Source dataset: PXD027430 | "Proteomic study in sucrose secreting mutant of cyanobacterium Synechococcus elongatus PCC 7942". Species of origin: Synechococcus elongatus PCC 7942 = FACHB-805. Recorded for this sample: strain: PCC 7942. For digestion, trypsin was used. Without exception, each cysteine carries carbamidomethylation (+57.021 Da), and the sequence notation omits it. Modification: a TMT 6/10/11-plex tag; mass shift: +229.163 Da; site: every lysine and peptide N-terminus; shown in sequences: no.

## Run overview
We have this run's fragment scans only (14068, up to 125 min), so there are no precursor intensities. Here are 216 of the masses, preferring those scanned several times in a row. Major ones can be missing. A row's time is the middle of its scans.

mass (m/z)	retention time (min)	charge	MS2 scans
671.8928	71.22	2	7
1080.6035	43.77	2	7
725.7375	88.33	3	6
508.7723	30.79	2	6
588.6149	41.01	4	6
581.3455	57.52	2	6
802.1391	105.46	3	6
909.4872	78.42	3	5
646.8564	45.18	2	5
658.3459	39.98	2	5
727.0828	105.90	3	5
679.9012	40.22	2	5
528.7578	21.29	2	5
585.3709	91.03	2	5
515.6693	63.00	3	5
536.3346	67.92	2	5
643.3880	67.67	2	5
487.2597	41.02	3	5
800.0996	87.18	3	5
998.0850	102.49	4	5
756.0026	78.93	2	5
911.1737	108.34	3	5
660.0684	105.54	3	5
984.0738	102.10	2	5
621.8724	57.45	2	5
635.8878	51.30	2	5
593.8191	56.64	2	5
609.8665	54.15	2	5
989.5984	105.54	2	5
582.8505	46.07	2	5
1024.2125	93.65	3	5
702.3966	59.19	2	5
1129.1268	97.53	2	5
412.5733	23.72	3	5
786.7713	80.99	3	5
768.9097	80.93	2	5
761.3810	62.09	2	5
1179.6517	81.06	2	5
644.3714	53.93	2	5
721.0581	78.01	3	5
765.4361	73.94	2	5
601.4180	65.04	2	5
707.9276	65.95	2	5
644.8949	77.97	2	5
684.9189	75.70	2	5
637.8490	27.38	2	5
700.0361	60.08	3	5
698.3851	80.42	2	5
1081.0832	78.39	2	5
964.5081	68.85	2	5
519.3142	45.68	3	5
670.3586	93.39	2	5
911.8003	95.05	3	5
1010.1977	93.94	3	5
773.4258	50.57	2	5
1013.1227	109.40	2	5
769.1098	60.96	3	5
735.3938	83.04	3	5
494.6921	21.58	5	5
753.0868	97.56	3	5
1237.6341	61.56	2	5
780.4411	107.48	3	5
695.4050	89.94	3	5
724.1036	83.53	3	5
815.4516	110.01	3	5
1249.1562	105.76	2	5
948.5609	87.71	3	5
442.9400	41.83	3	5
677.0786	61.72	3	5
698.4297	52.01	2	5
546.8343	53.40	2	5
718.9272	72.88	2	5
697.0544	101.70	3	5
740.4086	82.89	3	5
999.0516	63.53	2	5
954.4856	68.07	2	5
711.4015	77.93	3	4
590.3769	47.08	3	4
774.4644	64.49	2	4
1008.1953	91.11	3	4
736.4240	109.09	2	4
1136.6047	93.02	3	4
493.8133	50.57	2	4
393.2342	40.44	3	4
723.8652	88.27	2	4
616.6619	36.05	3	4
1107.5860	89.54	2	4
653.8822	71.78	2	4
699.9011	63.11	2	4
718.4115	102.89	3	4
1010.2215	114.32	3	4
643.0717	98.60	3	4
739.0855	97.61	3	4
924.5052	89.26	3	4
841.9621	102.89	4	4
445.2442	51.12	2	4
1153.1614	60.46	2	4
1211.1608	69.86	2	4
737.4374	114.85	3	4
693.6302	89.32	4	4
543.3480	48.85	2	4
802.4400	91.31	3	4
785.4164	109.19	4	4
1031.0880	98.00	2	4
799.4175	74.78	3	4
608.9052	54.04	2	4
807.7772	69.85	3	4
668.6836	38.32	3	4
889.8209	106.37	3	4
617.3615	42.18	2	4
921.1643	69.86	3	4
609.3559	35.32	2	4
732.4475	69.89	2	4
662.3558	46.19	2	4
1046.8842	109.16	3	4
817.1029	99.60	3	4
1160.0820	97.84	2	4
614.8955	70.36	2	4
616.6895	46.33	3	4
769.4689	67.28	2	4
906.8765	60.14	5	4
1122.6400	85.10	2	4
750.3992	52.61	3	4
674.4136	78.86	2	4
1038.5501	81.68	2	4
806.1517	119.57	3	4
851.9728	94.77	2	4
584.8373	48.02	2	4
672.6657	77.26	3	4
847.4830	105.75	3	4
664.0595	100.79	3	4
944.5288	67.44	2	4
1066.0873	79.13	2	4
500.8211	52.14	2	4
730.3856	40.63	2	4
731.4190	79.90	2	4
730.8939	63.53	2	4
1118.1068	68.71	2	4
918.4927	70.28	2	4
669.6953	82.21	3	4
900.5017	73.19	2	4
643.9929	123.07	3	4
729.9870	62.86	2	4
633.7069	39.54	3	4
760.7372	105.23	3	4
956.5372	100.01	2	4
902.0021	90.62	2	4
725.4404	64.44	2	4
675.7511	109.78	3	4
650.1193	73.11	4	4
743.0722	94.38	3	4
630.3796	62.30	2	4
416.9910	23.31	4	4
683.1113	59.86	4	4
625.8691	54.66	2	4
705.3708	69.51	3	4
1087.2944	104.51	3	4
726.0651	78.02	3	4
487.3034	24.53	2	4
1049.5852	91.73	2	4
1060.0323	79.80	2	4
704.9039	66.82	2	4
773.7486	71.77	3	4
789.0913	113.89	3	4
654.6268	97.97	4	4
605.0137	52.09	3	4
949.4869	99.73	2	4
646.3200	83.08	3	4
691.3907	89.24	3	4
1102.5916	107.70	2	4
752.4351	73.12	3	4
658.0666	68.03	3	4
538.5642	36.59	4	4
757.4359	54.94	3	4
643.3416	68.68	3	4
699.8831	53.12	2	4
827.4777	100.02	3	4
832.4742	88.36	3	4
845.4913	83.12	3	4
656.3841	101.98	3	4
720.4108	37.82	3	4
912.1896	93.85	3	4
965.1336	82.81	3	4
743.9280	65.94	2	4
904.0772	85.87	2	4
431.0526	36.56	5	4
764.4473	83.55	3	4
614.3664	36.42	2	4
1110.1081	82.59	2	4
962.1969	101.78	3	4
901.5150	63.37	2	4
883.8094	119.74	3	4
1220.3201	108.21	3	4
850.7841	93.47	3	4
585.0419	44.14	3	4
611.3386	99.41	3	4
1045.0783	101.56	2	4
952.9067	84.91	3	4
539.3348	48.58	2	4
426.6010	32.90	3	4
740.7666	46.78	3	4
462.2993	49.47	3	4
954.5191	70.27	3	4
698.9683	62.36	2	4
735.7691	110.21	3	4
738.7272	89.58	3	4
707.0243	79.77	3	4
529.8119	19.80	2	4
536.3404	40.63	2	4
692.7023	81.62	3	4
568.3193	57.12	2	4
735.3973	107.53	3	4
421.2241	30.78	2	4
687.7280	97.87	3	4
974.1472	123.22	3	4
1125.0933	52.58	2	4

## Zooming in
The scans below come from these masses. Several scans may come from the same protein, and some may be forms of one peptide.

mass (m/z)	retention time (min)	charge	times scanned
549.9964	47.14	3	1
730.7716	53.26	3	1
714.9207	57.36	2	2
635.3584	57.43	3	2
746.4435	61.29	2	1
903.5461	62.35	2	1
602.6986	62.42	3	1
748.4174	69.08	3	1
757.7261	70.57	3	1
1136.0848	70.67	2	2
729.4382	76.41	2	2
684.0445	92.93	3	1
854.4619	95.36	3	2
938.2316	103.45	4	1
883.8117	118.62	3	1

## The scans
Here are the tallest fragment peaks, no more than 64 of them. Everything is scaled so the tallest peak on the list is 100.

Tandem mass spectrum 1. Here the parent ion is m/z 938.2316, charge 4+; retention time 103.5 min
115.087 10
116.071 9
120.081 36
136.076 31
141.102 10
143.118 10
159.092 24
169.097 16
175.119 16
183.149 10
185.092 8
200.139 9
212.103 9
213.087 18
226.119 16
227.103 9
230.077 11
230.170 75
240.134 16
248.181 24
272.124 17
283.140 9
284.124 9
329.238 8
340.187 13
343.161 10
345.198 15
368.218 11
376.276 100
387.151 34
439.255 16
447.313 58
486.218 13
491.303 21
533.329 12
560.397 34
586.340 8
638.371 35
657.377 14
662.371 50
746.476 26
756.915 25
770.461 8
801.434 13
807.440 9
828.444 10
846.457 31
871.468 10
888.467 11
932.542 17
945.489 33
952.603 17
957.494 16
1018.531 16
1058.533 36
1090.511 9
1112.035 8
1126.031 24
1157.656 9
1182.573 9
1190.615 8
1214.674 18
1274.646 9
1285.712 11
Putative peptide: VGFEPSPDPAAAGSQFWGSSFIAGPQGEWLAK, 90%
Protein: CN hydrolase domain-containing protein (Synpcc7942_2145, Q31L94)
Peaks accounted for: y1 at 376.28, y2 at 447.31, y3 at 560.40, y4 at 746.48, y6 at 932.54, y8 at 1157.66, y9 at 1214.67, y10 at 1285.71, b1 at 329.24, b3 at 533.33, b4 at 662.37, b6 at 846.46, b8 at 1058.53, b6-H2O at 828.44, internal AGP at 226.12, internal PAA at 240.13, internal GPQ at 283.14, internal DPA at 284.12, immonium F at 120.08, immonium W at 159.09, cleaved tag at 230.17

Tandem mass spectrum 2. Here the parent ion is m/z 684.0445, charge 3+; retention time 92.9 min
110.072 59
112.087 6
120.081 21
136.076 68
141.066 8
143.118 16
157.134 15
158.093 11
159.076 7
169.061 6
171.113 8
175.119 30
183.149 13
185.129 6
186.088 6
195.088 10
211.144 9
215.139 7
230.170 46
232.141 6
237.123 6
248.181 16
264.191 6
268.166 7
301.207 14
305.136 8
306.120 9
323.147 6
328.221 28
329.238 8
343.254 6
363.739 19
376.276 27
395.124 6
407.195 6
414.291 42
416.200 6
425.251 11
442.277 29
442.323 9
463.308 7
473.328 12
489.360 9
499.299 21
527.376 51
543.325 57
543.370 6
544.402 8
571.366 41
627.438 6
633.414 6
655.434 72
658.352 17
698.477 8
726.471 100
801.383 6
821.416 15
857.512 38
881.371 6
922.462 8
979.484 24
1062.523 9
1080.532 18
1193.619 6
Putative peptide: ALLQAMLTGTYDTPLGR, 99%
Protein: Branched-chain amino-acid ABC transport system periplasmic binding protein (SEA0029, Q935X0)
Peaks accounted for: y1 at 175.12, y2 at 232.14, y4 at 442.28, y5 at 543.33, y6 at 658.35, y7 at 821.42, y8 at 922.46, y9 at 979.48, y10 at 1080.53, y11 at 1193.62, b1 at 301.21, b2 at 414.29, b3 at 527.38, b4 at 655.43, b5 at 726.47, b6 at 857.51, y1-NH3 at 158.09, y4-NH3 at 425.25, y10-H2O at 1062.52, a4 at 627.44, a5 at 698.48, internal TG-H2O at 141.07, internal LG-CO at 143.12, internal TG at 159.08, internal LG at 171.11, internal PL-CO at 183.15, internal PL at 211.14, internal LT at 215.14, internal PLG at 268.17, immonium R-NH3 at 112.09, immonium Y at 136.08, cleaved tag at 230.17

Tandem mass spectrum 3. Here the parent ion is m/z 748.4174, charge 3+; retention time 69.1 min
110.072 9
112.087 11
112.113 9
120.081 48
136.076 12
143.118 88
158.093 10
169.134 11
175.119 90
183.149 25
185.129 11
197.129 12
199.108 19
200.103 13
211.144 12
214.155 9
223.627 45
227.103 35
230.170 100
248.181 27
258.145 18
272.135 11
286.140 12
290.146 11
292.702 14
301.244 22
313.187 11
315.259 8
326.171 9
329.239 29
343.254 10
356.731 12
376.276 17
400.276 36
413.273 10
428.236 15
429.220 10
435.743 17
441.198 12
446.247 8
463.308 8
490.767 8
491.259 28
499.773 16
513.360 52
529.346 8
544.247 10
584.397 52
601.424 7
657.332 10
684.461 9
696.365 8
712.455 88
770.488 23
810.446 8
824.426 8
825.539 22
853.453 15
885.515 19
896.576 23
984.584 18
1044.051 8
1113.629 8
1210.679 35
Putative peptide: VALAQLAFSDQPVIDRDR, 99%
Protein: CN hydrolase domain-containing protein (Synpcc7942_2145, Q31L94)
Peaks accounted for: y1 at 175.12, y2 at 290.15, y3 at 446.25, y3++ at 223.63, y7++ at 435.74, y8++ at 499.77, b1 at 329.24, b2 at 400.28, b3 at 513.36, b4 at 584.40, b5 at 712.46, b6 at 825.54, b7 at 896.58, y1-NH3 at 158.09, y2-H2O at 272.14, y3-H2O at 428.24, y3-NH3 at 429.22, y4-NH3 at 544.25, y5-NH3 at 657.33, y7-NH3 at 853.45, y8-H2O++ at 490.77, y8-NH3++ at 491.26, a1 at 301.24, a5 at 684.46, internal PV-CO at 169.13, internal AL at 185.13, internal PV at 197.13, internal AQ at 200.10, internal LAQ at 313.19, internal PVIDRD at 696.37, immonium R-NH3 at 112.09, immonium F at 120.08, cleaved tag at 230.17

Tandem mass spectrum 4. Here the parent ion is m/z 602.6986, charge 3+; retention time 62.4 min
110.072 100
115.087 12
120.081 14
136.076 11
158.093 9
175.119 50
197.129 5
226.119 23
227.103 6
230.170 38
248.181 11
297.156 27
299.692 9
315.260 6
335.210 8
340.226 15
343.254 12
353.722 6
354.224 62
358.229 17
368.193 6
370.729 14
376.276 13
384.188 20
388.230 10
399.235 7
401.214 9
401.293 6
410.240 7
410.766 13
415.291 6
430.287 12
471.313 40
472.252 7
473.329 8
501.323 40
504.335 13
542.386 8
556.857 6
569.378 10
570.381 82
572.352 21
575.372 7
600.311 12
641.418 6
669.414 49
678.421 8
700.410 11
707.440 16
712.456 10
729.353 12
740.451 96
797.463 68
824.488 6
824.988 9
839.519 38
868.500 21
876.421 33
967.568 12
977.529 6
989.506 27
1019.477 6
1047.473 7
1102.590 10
Putative peptide: LSAPAAVVAPQAIAAAR, 99%
Protein: Branched-chain amino-acid ABC transport system periplasmic binding protein (SEA0029, Q935X0)
Peaks accounted for: y1 at 175.12, y4 at 388.23, y6 at 572.35, y7 at 700.41, y8 at 797.46, y8++ at 399.24, y9 at 868.50, y10 at 967.57, b1 at 343.25, b2 at 430.29, b3 at 501.32, b5 at 669.41, b6 at 740.45, b7 at 839.52, y1-NH3 at 158.09, a1 at 315.26, a3 at 473.33, a5 at 641.42, a6 at 712.46, internal APQ at 297.16, internal APQA at 368.19, internal PQAI at 410.24, cleaved tag at 230.17
Probable co-eluting peptide: QLVHLLFEQAPER, charge 3, m/z 603.68; its peaks: y3 at 401.21, b2 at 471.31, y4 at 472.25, b3 at 570.38, y5 at 600.31, b4 at 707.44, y6 at 729.35, y7 at 876.42, y8 at 989.51, y9 at 1102.59

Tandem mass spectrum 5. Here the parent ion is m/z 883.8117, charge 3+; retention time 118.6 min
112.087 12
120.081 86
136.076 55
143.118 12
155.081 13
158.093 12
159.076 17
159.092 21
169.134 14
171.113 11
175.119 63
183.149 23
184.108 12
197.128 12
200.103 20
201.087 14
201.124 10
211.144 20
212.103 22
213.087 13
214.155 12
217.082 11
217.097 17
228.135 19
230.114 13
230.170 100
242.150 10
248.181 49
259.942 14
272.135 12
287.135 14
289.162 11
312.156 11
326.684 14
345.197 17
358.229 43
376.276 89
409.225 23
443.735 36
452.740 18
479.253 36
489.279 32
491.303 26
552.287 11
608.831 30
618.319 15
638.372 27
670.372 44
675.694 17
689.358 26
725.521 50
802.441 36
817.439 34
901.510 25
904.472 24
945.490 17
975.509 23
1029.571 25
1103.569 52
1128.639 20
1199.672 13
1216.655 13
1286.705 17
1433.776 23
Putative peptide: QPSQFSAQIFSAVQVIAESLNR, 99%
Protein: Branched-chain amino-acid ABC transport system periplasmic binding protein (SEA0029, Q935X0)
Peaks accounted for: y1 at 175.12, y2 at 289.16, y4 at 489.28, y5 at 618.32, y6 at 689.36, y7 at 802.44, y8 at 901.51, y9 at 1029.57, y10 at 1128.64, y11 at 1199.67, y12 at 1286.71, y13 at 1433.78, b1 at 358.23, b4 at 670.37, b5 at 817.44, b6 at 904.47, b7 at 975.51, b8 at 1103.57, b9 at 1216.66, y1-NH3 at 158.09, y2-NH3 at 272.14, internal SAQ at 287.14, immonium R-NH3 at 112.09, immonium F at 120.08, cleaved tag at 230.17

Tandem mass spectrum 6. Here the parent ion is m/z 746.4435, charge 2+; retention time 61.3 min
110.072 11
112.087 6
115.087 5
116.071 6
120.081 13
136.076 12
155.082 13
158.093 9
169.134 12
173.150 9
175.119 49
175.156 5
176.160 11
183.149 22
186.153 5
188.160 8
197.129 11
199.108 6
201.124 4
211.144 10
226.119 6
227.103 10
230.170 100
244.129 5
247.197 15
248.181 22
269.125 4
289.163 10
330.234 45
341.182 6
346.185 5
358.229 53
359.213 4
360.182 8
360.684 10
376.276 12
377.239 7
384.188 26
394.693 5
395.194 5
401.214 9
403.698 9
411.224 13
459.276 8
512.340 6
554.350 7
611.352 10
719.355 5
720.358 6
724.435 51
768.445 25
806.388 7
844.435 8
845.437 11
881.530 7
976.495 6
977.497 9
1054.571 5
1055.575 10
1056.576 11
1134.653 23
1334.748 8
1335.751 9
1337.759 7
Putative peptide: QPVVDLPLPER, 99%
Protein: Branched-chain amino-acid ABC transport system periplasmic binding protein (SEA0029, Q935X0)
Peaks accounted for: y1 at 175.12, y3 at 401.21, y5 at 611.35, y6 at 724.44, y10 at 1134.65, b1 at 358.23, b3 at 554.35, b5 at 768.45, b6 at 881.53, y1-NH3 at 158.09, y3-NH3 at 384.19, a1 at 330.23, internal PVVD at 411.22, immonium R-NH3 at 112.09, cleaved tag at 230.17

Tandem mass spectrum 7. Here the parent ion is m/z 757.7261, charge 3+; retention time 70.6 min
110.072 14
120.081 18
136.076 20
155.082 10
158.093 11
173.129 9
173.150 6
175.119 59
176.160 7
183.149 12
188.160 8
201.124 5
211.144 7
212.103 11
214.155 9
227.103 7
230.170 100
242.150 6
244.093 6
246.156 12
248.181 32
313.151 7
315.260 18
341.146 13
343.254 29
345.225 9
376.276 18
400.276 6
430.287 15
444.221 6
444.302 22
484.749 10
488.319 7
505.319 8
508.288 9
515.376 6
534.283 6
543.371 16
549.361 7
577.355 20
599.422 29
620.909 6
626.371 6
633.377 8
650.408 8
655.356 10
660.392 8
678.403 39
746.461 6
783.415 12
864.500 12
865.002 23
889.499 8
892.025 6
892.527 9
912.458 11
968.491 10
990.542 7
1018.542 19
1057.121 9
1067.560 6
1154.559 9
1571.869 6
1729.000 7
Putative peptide: LSFTPGGEVNQEQFYVAR, 99%
Protein: Branched-chain amino-acid ABC transport system periplasmic binding protein (SEA0029, Q935X0)
Peaks accounted for: y1 at 175.12, y2 at 246.16, y3 at 345.23, y4 at 508.29, y5 at 655.36, y6 at 783.42, y7 at 912.46, y9 at 1154.56, b1 at 343.25, b2 at 430.29, b3 at 577.36, b4 at 678.40, b7 at 889.50, b8 at 1018.54, y1-NH3 at 158.09, b4-H2O at 660.39, a1 at 315.26, a3 at 549.36, a4 at 650.41, a8 at 990.54, internal PGG at 212.10, internal GGE at 244.09, internal TPGG at 313.15, internal PGGE at 341.15, immonium F at 120.08, immonium Y at 136.08, cleaved tag at 230.17

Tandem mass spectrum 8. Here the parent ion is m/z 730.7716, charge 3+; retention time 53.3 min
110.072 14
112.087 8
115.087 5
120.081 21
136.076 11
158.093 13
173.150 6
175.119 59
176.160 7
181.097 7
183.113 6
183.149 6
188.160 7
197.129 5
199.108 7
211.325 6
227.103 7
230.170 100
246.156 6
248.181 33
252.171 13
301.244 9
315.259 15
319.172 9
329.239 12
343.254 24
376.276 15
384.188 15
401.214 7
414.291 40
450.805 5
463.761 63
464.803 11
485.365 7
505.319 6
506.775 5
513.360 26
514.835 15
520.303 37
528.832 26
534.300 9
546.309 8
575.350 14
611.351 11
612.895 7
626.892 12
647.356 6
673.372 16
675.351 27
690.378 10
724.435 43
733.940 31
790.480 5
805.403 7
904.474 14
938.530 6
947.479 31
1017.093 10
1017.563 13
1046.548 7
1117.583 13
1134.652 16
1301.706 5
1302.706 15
Compared with scan 6, the neutral mass is about 698.42 Da heavier. Recurring here: that scan's y1, y3, y5, y6 and y10.
Putative peptide: VNQKQPVVDLPLPER, 99%
Protein: Branched-chain amino-acid ABC transport system periplasmic binding protein (SEA0029, Q935X0)
Peaks accounted for: y1 at 175.12, y3 at 401.21, y5 at 611.35, y6 at 724.44, y8 at 938.53, y10 at 1134.65, b1 at 329.24, b4++ at 464.80, b5++ at 528.83, b7++ at 626.89, b9++ at 733.94, b10++ at 790.48, y1-NH3 at 158.09, y3-NH3 at 384.19, a1 at 301.24, immonium R-NH3 at 112.09, cleaved tag at 230.17

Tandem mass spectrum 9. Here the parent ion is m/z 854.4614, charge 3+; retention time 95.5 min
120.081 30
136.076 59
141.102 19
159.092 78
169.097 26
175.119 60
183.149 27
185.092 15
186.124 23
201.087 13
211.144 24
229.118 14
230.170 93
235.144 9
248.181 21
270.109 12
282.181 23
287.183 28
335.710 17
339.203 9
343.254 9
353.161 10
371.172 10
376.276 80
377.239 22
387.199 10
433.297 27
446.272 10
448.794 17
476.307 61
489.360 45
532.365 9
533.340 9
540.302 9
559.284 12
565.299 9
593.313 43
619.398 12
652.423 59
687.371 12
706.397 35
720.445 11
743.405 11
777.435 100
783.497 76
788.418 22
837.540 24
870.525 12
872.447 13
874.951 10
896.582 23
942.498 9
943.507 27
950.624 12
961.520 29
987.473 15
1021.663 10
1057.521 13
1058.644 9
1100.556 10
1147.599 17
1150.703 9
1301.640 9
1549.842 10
Putative peptide: FYFTPGDLGFEPIQTSVGK, 99%
Protein: CN hydrolase domain-containing protein (Synpcc7942_2145, Q31L94)
Peaks accounted for: y1 at 376.28, y2 at 433.30, y3 at 532.37, y4 at 619.40, y5 at 720.45, y8 at 1058.64, b1 at 377.24, b2 at 540.30, b3 at 687.37, b4 at 788.42, b6 at 942.50, b7 at 1057.52, internal PGD at 270.11, internal PIQ at 339.20, immonium F at 120.08, immonium Y at 136.08, cleaved tag at 230.17

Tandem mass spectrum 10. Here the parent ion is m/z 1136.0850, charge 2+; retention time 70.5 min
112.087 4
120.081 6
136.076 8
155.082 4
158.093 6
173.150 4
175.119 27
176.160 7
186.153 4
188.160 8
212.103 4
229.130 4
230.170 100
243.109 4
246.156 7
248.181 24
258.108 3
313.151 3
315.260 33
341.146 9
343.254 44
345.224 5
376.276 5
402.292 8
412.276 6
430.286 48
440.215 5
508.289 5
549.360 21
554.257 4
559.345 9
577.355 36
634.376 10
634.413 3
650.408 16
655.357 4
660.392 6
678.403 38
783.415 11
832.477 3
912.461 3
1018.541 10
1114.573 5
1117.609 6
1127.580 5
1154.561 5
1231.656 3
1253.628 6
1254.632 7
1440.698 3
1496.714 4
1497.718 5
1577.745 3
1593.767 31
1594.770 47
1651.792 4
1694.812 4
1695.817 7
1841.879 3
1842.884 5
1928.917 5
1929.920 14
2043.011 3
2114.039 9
The same neutral mass as scan 7, in a different charge state and at about the same time. Shared peaks include that scan's y1, y2, y3, y4, y5, y6, y7 and y9.
Putative peptide: LSFTPGGEVNQEQFYVAR, 99%
Protein: Branched-chain amino-acid ABC transport system periplasmic binding protein (SEA0029, Q935X0)
Peaks accounted for: y1 at 175.12, y2 at 246.16, y3 at 345.22, y4 at 508.29, y5 at 655.36, y6 at 783.42, y7 at 912.46, y9 at 1154.56, y10 at 1253.63, y13 at 1496.71, y14 at 1593.77, y15 at 1694.81, y16 at 1841.88, y17 at 1928.92, b1 at 343.25, b2 at 430.29, b3 at 577.36, b4 at 678.40, b6 at 832.48, b8 at 1018.54, b9 at 1117.61, b10 at 1231.66, y1-NH3 at 158.09, y2-NH3 at 229.13, b2-H2O at 412.28, b3-H2O at 559.35, b4-H2O at 660.39, a1 at 315.26, a2 at 402.29, a3 at 549.36, a4 at 650.41, p-NH3++ at 1127.58, internal PG at 155.08, internal PGG at 212.10, internal NQ at 243.11, internal QE at 258.11, internal TPGG at 313.15, internal PGGE at 341.15, internal PGGEV at 440.22, internal PGGEVN at 554.26, immonium R-NH3 at 112.09, immonium F at 120.08, immonium Y at 136.08, cleaved tag at 230.17, y10 iso1 at 1254.63, y13 iso1 at 1497.72, y14 iso1 at 1594.77, y15 iso1 at 1695.82, y16 iso1 at 1842.88

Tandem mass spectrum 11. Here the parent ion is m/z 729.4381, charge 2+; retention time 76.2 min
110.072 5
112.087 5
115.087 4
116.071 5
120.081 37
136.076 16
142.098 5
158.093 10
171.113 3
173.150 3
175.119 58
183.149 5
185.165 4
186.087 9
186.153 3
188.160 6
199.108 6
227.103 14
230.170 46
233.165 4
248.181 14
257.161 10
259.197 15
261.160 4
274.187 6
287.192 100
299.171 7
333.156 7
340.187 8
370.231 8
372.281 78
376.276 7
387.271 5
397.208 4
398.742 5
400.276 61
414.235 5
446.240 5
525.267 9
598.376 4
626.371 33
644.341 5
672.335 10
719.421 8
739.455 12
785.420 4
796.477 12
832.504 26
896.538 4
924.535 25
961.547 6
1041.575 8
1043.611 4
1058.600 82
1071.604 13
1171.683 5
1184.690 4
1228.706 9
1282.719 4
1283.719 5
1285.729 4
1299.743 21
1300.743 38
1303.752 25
Putative peptide: GIPELGQFIVR, 99%
Protein: Branched-chain amino-acid ABC transport system periplasmic binding protein (SEA0029, Q935X0)
Peaks accounted for: y1 at 175.12, y2 at 274.19, y3 at 387.27, y6 at 719.42, y7 at 832.50, y8 at 961.55, y9 at 1058.60, y10 at 1171.68, b1 at 287.19, b2 at 400.28, b4 at 626.37, b5 at 739.46, b6 at 796.48, b7 at 924.54, b8 at 1071.60, b9 at 1184.69, y1-NH3 at 158.09, y2-NH3 at 257.16, y9-NH3 at 1041.58, a1 at 259.20, a2 at 372.28, a4 at 598.38, a7 at 896.54, a8 at 1043.61, internal LG at 171.11, internal GQ at 186.09, internal PE-CO at 199.11, internal PE at 227.10, internal FI-CO at 233.17, internal FI at 261.16, internal LGQ at 299.17, internal GQF at 333.16, internal IPE at 340.19, internal PELG at 397.21, internal LGQF at 446.24, internal PELGQ at 525.27, internal PELGQF at 672.34, immonium R-NH3 at 112.09, immonium F at 120.08, cleaved tag at 230.17

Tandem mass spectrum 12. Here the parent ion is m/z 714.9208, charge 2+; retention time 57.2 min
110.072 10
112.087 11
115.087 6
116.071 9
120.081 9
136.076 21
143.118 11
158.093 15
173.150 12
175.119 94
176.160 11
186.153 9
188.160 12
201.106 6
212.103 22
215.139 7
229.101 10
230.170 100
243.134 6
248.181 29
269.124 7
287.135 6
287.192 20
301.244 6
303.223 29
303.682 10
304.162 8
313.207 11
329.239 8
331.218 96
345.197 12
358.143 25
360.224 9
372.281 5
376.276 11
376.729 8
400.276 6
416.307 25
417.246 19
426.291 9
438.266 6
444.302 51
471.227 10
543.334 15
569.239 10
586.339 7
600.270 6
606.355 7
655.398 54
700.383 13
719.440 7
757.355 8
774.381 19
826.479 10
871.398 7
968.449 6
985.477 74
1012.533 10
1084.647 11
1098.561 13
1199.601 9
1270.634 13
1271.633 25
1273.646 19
Putative peptide: DAGLNLTLVQR, 90%
Protein: Branched-chain amino-acid ABC transport system periplasmic binding protein (SEA0029, Q935X0)
Peaks accounted for: y1 at 175.12, y10 at 1084.65, b1 at 345.20, b4 at 586.34, b5 at 700.38, y1-NH3 at 158.09, y7-NH3 at 826.48, immonium R-NH3 at 112.09, cleaved tag at 230.17
Probable co-eluting peptide: TIPNPMELER, charge 2, m/z 714.89; its peaks: y2 at 304.16, y3 at 417.25, b2 at 444.30, b4 at 655.40, y6 at 774.38, y8 at 985.48, b7 at 1012.53, y9 at 1098.56

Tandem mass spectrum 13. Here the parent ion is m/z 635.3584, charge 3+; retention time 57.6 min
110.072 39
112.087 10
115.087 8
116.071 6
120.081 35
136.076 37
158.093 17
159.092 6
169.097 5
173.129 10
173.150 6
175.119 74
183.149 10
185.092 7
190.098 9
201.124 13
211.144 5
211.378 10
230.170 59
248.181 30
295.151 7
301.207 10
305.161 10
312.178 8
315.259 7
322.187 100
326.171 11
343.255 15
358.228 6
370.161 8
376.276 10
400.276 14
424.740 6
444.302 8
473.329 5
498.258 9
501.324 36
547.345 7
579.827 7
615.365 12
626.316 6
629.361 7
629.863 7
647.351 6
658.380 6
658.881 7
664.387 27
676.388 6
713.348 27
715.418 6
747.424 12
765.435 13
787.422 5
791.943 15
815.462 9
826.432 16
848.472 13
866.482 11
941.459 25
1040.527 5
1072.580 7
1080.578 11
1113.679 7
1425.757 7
Putative peptide: AVFERPATGVPIDFR, 99%
Protein: Branched-chain amino-acid ABC transport system periplasmic binding protein (SEA0029, Q935X0)
Peaks accounted for: y1 at 175.12, y2 at 322.19, y5 at 647.35, y10 at 1072.58, b1 at 301.21, b2 at 400.28, b3 at 547.35, b4 at 676.39, b9++ at 579.83, b10++ at 629.36, b13++ at 791.94, y1-NH3 at 158.09, y2-NH3 at 305.16, b4-H2O at 658.38, b5-NH3 at 815.46, internal PID at 326.17, immonium R-NH3 at 112.09, immonium F at 120.08, cleaved tag at 230.17, b10++ iso1 at 629.86

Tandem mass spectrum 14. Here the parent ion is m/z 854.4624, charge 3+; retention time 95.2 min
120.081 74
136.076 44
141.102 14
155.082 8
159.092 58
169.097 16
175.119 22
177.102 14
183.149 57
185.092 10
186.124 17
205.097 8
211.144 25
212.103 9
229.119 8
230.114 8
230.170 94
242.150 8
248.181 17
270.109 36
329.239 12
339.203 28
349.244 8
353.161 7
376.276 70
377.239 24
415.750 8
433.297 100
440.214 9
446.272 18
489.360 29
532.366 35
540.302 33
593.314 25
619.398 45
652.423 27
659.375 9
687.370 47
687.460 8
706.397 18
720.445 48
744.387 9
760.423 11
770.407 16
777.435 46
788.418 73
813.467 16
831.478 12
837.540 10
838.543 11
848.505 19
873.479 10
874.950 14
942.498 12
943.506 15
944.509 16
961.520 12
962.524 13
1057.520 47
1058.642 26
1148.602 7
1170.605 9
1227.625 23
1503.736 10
The same precursor as scan 9 and at about the same time. Shared peaks include that scan's b6, b7, y1, y2, y3, y4, y5 and y8.
Putative peptide: FYFTPGDLGFEPIQTSVGK, 99%
Protein: CN hydrolase domain-containing protein (Synpcc7942_2145, Q31L94)
Peaks accounted for: y1 at 376.28, y2 at 433.30, y3 at 532.37, y4 at 619.40, y5 at 720.45, y6 at 848.51, y8 at 1058.64, b1 at 377.24, b2 at 540.30, b3 at 687.37, b4 at 788.42, b6 at 942.50, b7 at 1057.52, b8 at 1170.61, b9 at 1227.63, b11 at 1503.74, y6-NH3 at 831.48, y6-H2O++ at 415.75, b4-H2O at 770.41, a1 at 349.24, a3 at 659.38, a4 at 760.42, internal PG at 155.08, internal GF-CO at 177.10, internal PI-CO at 183.15, internal GF at 205.10, internal PI at 211.14, internal QT-H2O at 212.10, internal DL at 229.12, internal QT at 230.11, internal IQ at 242.15, internal PGD at 270.11, internal PIQ at 339.20, internal PGDLG at 440.21, immonium F at 120.08, immonium Y at 136.08, cleaved tag at 230.17

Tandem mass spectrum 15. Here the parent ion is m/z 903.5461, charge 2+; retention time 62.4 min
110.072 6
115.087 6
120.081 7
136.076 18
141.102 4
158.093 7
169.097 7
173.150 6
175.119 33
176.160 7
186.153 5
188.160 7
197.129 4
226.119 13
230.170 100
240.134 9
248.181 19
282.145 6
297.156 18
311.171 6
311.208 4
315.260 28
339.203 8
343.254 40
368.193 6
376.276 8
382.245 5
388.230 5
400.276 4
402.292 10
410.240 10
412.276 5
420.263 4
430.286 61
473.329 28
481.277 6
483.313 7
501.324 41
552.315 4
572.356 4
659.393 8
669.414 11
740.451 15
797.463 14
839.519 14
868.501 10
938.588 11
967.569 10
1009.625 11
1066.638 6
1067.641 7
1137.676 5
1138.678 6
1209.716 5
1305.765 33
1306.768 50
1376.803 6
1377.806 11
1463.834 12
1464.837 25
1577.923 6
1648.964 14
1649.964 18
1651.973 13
The same neutral mass as scan 4, at another charge and at about the same time. The peaks in common include that scan's b6, b7, y1, y4, y6, y8, y9 and y10.
Putative peptide: LSAPAAVVAPQAIAAAR, 99%
Protein: Branched-chain amino-acid ABC transport system periplasmic binding protein (SEA0029, Q935X0)
Peaks accounted for: y1 at 175.12, y4 at 388.23, y6 at 572.36, y8 at 797.46, y9 at 868.50, y10 at 967.57, y11 at 1066.64, y12 at 1137.68, y15 at 1376.80, y16 at 1463.83, b1 at 343.25, b2 at 430.29, b3 at 501.32, b5 at 669.41, b6 at 740.45, b7 at 839.52, b8 at 938.59, b9 at 1009.63, b12 at 1305.77, y1-NH3 at 158.09, b2-H2O at 412.28, b3-H2O at 483.31, a1 at 315.26, a2 at 402.29, a3 at 473.33, internal AP-CO at 141.10, internal AP at 169.10, internal PQ at 226.12, internal APA at 240.13, internal APQ at 297.16, internal APAA at 311.17, internal PAAV at 339.20, internal APQA at 368.19, internal PQAI at 410.24, internal PQAIA at 481.28, internal PQAIAA at 552.32, cleaved tag at 230.17, y11 iso1 at 1067.64, y12 iso1 at 1138.68, b12 iso1 at 1306.77, y15 iso1 at 1377.81

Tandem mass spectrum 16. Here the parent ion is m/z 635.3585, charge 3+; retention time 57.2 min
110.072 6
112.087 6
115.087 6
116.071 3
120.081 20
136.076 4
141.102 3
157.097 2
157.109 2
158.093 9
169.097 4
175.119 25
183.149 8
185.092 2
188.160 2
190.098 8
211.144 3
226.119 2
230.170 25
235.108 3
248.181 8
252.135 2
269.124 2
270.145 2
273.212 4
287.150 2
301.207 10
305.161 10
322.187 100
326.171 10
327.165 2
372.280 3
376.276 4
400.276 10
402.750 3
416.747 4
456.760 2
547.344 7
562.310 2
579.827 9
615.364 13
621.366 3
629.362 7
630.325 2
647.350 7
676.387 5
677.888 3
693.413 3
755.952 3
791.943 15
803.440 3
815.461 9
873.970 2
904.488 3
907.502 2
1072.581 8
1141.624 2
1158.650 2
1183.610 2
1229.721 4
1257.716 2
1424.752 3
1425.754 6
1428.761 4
The same precursor as scan 13 and at about the same time. Shared peaks include scan 13's b4, b9++, b10++, b13++, y1, y2, y5 and y10.
Putative peptide: AVFERPATGVPIDFR, 99%
Protein: Branched-chain amino-acid ABC transport system periplasmic binding protein (SEA0029, Q935X0)
Peaks accounted for: y1 at 175.12, y2 at 322.19, y5 at 647.35, y7 at 803.44, y8 at 904.49, y10 at 1072.58, b1 at 301.21, b2 at 400.28, b3 at 547.34, b4 at 676.39, b5++ at 416.75, b9 at 1158.65, b9++ at 579.83, b10 at 1257.72, b10++ at 629.36, b11++ at 677.89, b13++ at 791.94, y1-H2O at 157.11, y1-NH3 at 158.09, y2-NH3 at 305.16, y5-NH3 at 630.33, b5-NH3 at 815.46, b6-NH3++ at 456.76, b9-NH3 at 1141.62, a1 at 273.21, a2 at 372.28, a10 at 1229.72, internal PA-CO at 141.10, internal GV at 157.10, internal PA at 169.10, internal PI-CO at 183.15, internal PI at 211.14, internal PAT-H2O at 252.14, internal PAT at 270.15, internal PID at 326.17, internal PATG at 327.17, immonium R-NH3 at 112.09, immonium F at 120.08, cleaved tag at 230.17

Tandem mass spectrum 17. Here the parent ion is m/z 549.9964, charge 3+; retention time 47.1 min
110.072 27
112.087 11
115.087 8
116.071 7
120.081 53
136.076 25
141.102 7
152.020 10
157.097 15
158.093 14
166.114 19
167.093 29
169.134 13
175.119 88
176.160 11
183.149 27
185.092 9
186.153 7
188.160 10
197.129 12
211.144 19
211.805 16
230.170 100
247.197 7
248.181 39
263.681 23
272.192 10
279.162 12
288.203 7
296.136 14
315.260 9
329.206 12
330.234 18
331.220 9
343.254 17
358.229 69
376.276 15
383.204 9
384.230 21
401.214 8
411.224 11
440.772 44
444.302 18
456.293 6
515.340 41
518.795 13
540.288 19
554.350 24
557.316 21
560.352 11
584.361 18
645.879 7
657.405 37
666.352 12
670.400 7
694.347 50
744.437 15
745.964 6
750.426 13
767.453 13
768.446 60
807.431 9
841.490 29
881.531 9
Relative to scan 6, the neutral mass is about 156.09 Da heavier. Shared peaks include scan 6's b1, b3, b5, b6 and y1. Moved by the same mass: that scan's y3 to 557.32 (y4 here), y5 to 767.45 (y6 here).
Putative peptide: QPVVDLPLPERR, 99%
Protein: Branched-chain amino-acid ABC transport system periplasmic binding protein (SEA0029, Q935X0)
Peaks accounted for: y1 at 175.12, y2 at 331.22, y2++ at 166.11, y4 at 557.32, y4++ at 279.16, y5 at 670.40, y6 at 767.45, y6++ at 384.23, y7++ at 440.77, y11++ at 645.88, b1 at 358.23, b3 at 554.35, b5 at 768.45, b6 at 881.53, y1-NH3 at 158.09, y4-NH3 at 540.29, a1 at 330.23, internal PER at 383.20, internal PVVD at 411.22, immonium R-NH3 at 112.09, cleaved tag at 230.17

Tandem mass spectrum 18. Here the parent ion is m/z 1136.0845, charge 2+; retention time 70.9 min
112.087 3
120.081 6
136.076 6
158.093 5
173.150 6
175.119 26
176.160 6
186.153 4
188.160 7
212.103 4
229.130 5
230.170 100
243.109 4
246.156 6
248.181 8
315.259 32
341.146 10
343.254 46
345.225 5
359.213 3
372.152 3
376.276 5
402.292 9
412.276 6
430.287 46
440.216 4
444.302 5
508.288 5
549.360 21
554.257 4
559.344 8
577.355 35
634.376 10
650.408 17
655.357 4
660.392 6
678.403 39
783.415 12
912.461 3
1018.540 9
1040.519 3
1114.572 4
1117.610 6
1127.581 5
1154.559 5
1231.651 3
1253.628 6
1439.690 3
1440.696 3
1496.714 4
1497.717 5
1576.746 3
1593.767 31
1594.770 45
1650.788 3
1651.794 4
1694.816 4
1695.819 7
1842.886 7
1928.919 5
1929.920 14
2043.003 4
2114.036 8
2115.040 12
The same precursor as scan 10 and at about the same time. Shared peaks include that scan's y6, y7, y9, y10, y13, y14, y15 and y17.
Putative peptide: LSFTPGGEVNQEQFYVAR, 99%
Protein: Branched-chain amino-acid ABC transport system periplasmic binding protein (SEA0029, Q935X0)
Peaks accounted for: y1 at 175.12, y2 at 246.16, y3 at 345.23, y4 at 508.29, y5 at 655.36, y6 at 783.42, y7 at 912.46, y8 at 1040.52, y9 at 1154.56, y10 at 1253.63, y12 at 1439.69, y13 at 1496.71, y14 at 1593.77, y15 at 1694.82, y17 at 1928.92, b1 at 343.25, b2 at 430.29, b3 at 577.36, b4 at 678.40, b8 at 1018.54, b9 at 1117.61, b10 at 1231.65, y1-NH3 at 158.09, y2-NH3 at 229.13, y14-NH3 at 1576.75, b2-H2O at 412.28, b3-H2O at 559.34, b4-H2O at 660.39, a1 at 315.26, a2 at 402.29, a3 at 549.36, a4 at 650.41, p-NH3++ at 1127.58, internal PGG at 212.10, internal NQ at 243.11, internal PGGE at 341.15, internal NQE at 372.15, internal PGGEV at 440.22, internal PGGEVN at 554.26, immonium R-NH3 at 112.09, immonium F at 120.08, immonium Y at 136.08, cleaved tag at 230.17, y12 iso1 at 1440.70, y13 iso1 at 1497.72, y14 iso1 at 1594.77, y15 iso1 at 1695.82

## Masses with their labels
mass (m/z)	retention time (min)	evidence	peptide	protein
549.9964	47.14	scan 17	QPVVDLPLPERR	Branched-chain amino-acid ABC transport system periplasmic binding protein (Q935X0)
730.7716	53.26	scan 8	VNQKQPVVDLPLPER	Branched-chain amino-acid ABC transport system periplasmic binding protein (Q935X0)
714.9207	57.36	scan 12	DAGLNLTLVQR	Branched-chain amino-acid ABC transport system periplasmic binding protein (Q935X0)
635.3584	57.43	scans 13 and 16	AVFERPATGVPIDFR	Branched-chain amino-acid ABC transport system periplasmic binding protein (Q935X0)
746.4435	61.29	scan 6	QPVVDLPLPER	Branched-chain amino-acid ABC transport system periplasmic binding protein (Q935X0)
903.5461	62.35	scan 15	LSAPAAVVAPQAIAAAR	Branched-chain amino-acid ABC transport system periplasmic binding protein (Q935X0)
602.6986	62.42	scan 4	LSAPAAVVAPQAIAAAR	Branched-chain amino-acid ABC transport system periplasmic binding protein (Q935X0)
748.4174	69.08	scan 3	VALAQLAFSDQPVIDRDR	CN hydrolase domain-containing protein (Q31L94)
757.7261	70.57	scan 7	LSFTPGGEVNQEQFYVAR	Branched-chain amino-acid ABC transport system periplasmic binding protein (Q935X0)
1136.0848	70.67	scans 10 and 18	LSFTPGGEVNQEQFYVAR	Branched-chain amino-acid ABC transport system periplasmic binding protein (Q935X0)
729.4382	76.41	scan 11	GIPELGQFIVR	Branched-chain amino-acid ABC transport system periplasmic binding protein (Q935X0)
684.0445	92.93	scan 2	ALLQAMLTGTYDTPLGR	Branched-chain amino-acid ABC transport system periplasmic binding protein (Q935X0)
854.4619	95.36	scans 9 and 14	FYFTPGDLGFEPIQTSVGK	CN hydrolase domain-containing protein (Q31L94)
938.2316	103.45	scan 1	VGFEPSPDPAAAGSQFWGSSFIAGPQGEWLAK	CN hydrolase domain-containing protein (Q31L94)
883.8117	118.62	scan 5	QPSQFSAQIFSAVQVIAESLNR	Branched-chain amino-acid ABC transport system periplasmic binding protein (Q935X0)

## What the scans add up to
- Scans 1, 3, 9 and 14: 3 peptides of CN hydrolase domain-containing protein (Synpcc7942_2145, Q31L94). These scans cover residues 7-24, 130-148 and 219-250 of its 295 residues.
- Scans 2, 4, 5, 6, 7, 8, 10, 11, 12, 13, 15, 16, 17 and 18: 10 peptides of Branched-chain amino-acid ABC transport system periplasmic binding protein (SEA0029, Q935X0). These scans cover residues 69-83, 142-169, 202-212, 311-348 and 350-384 of its 399 residues.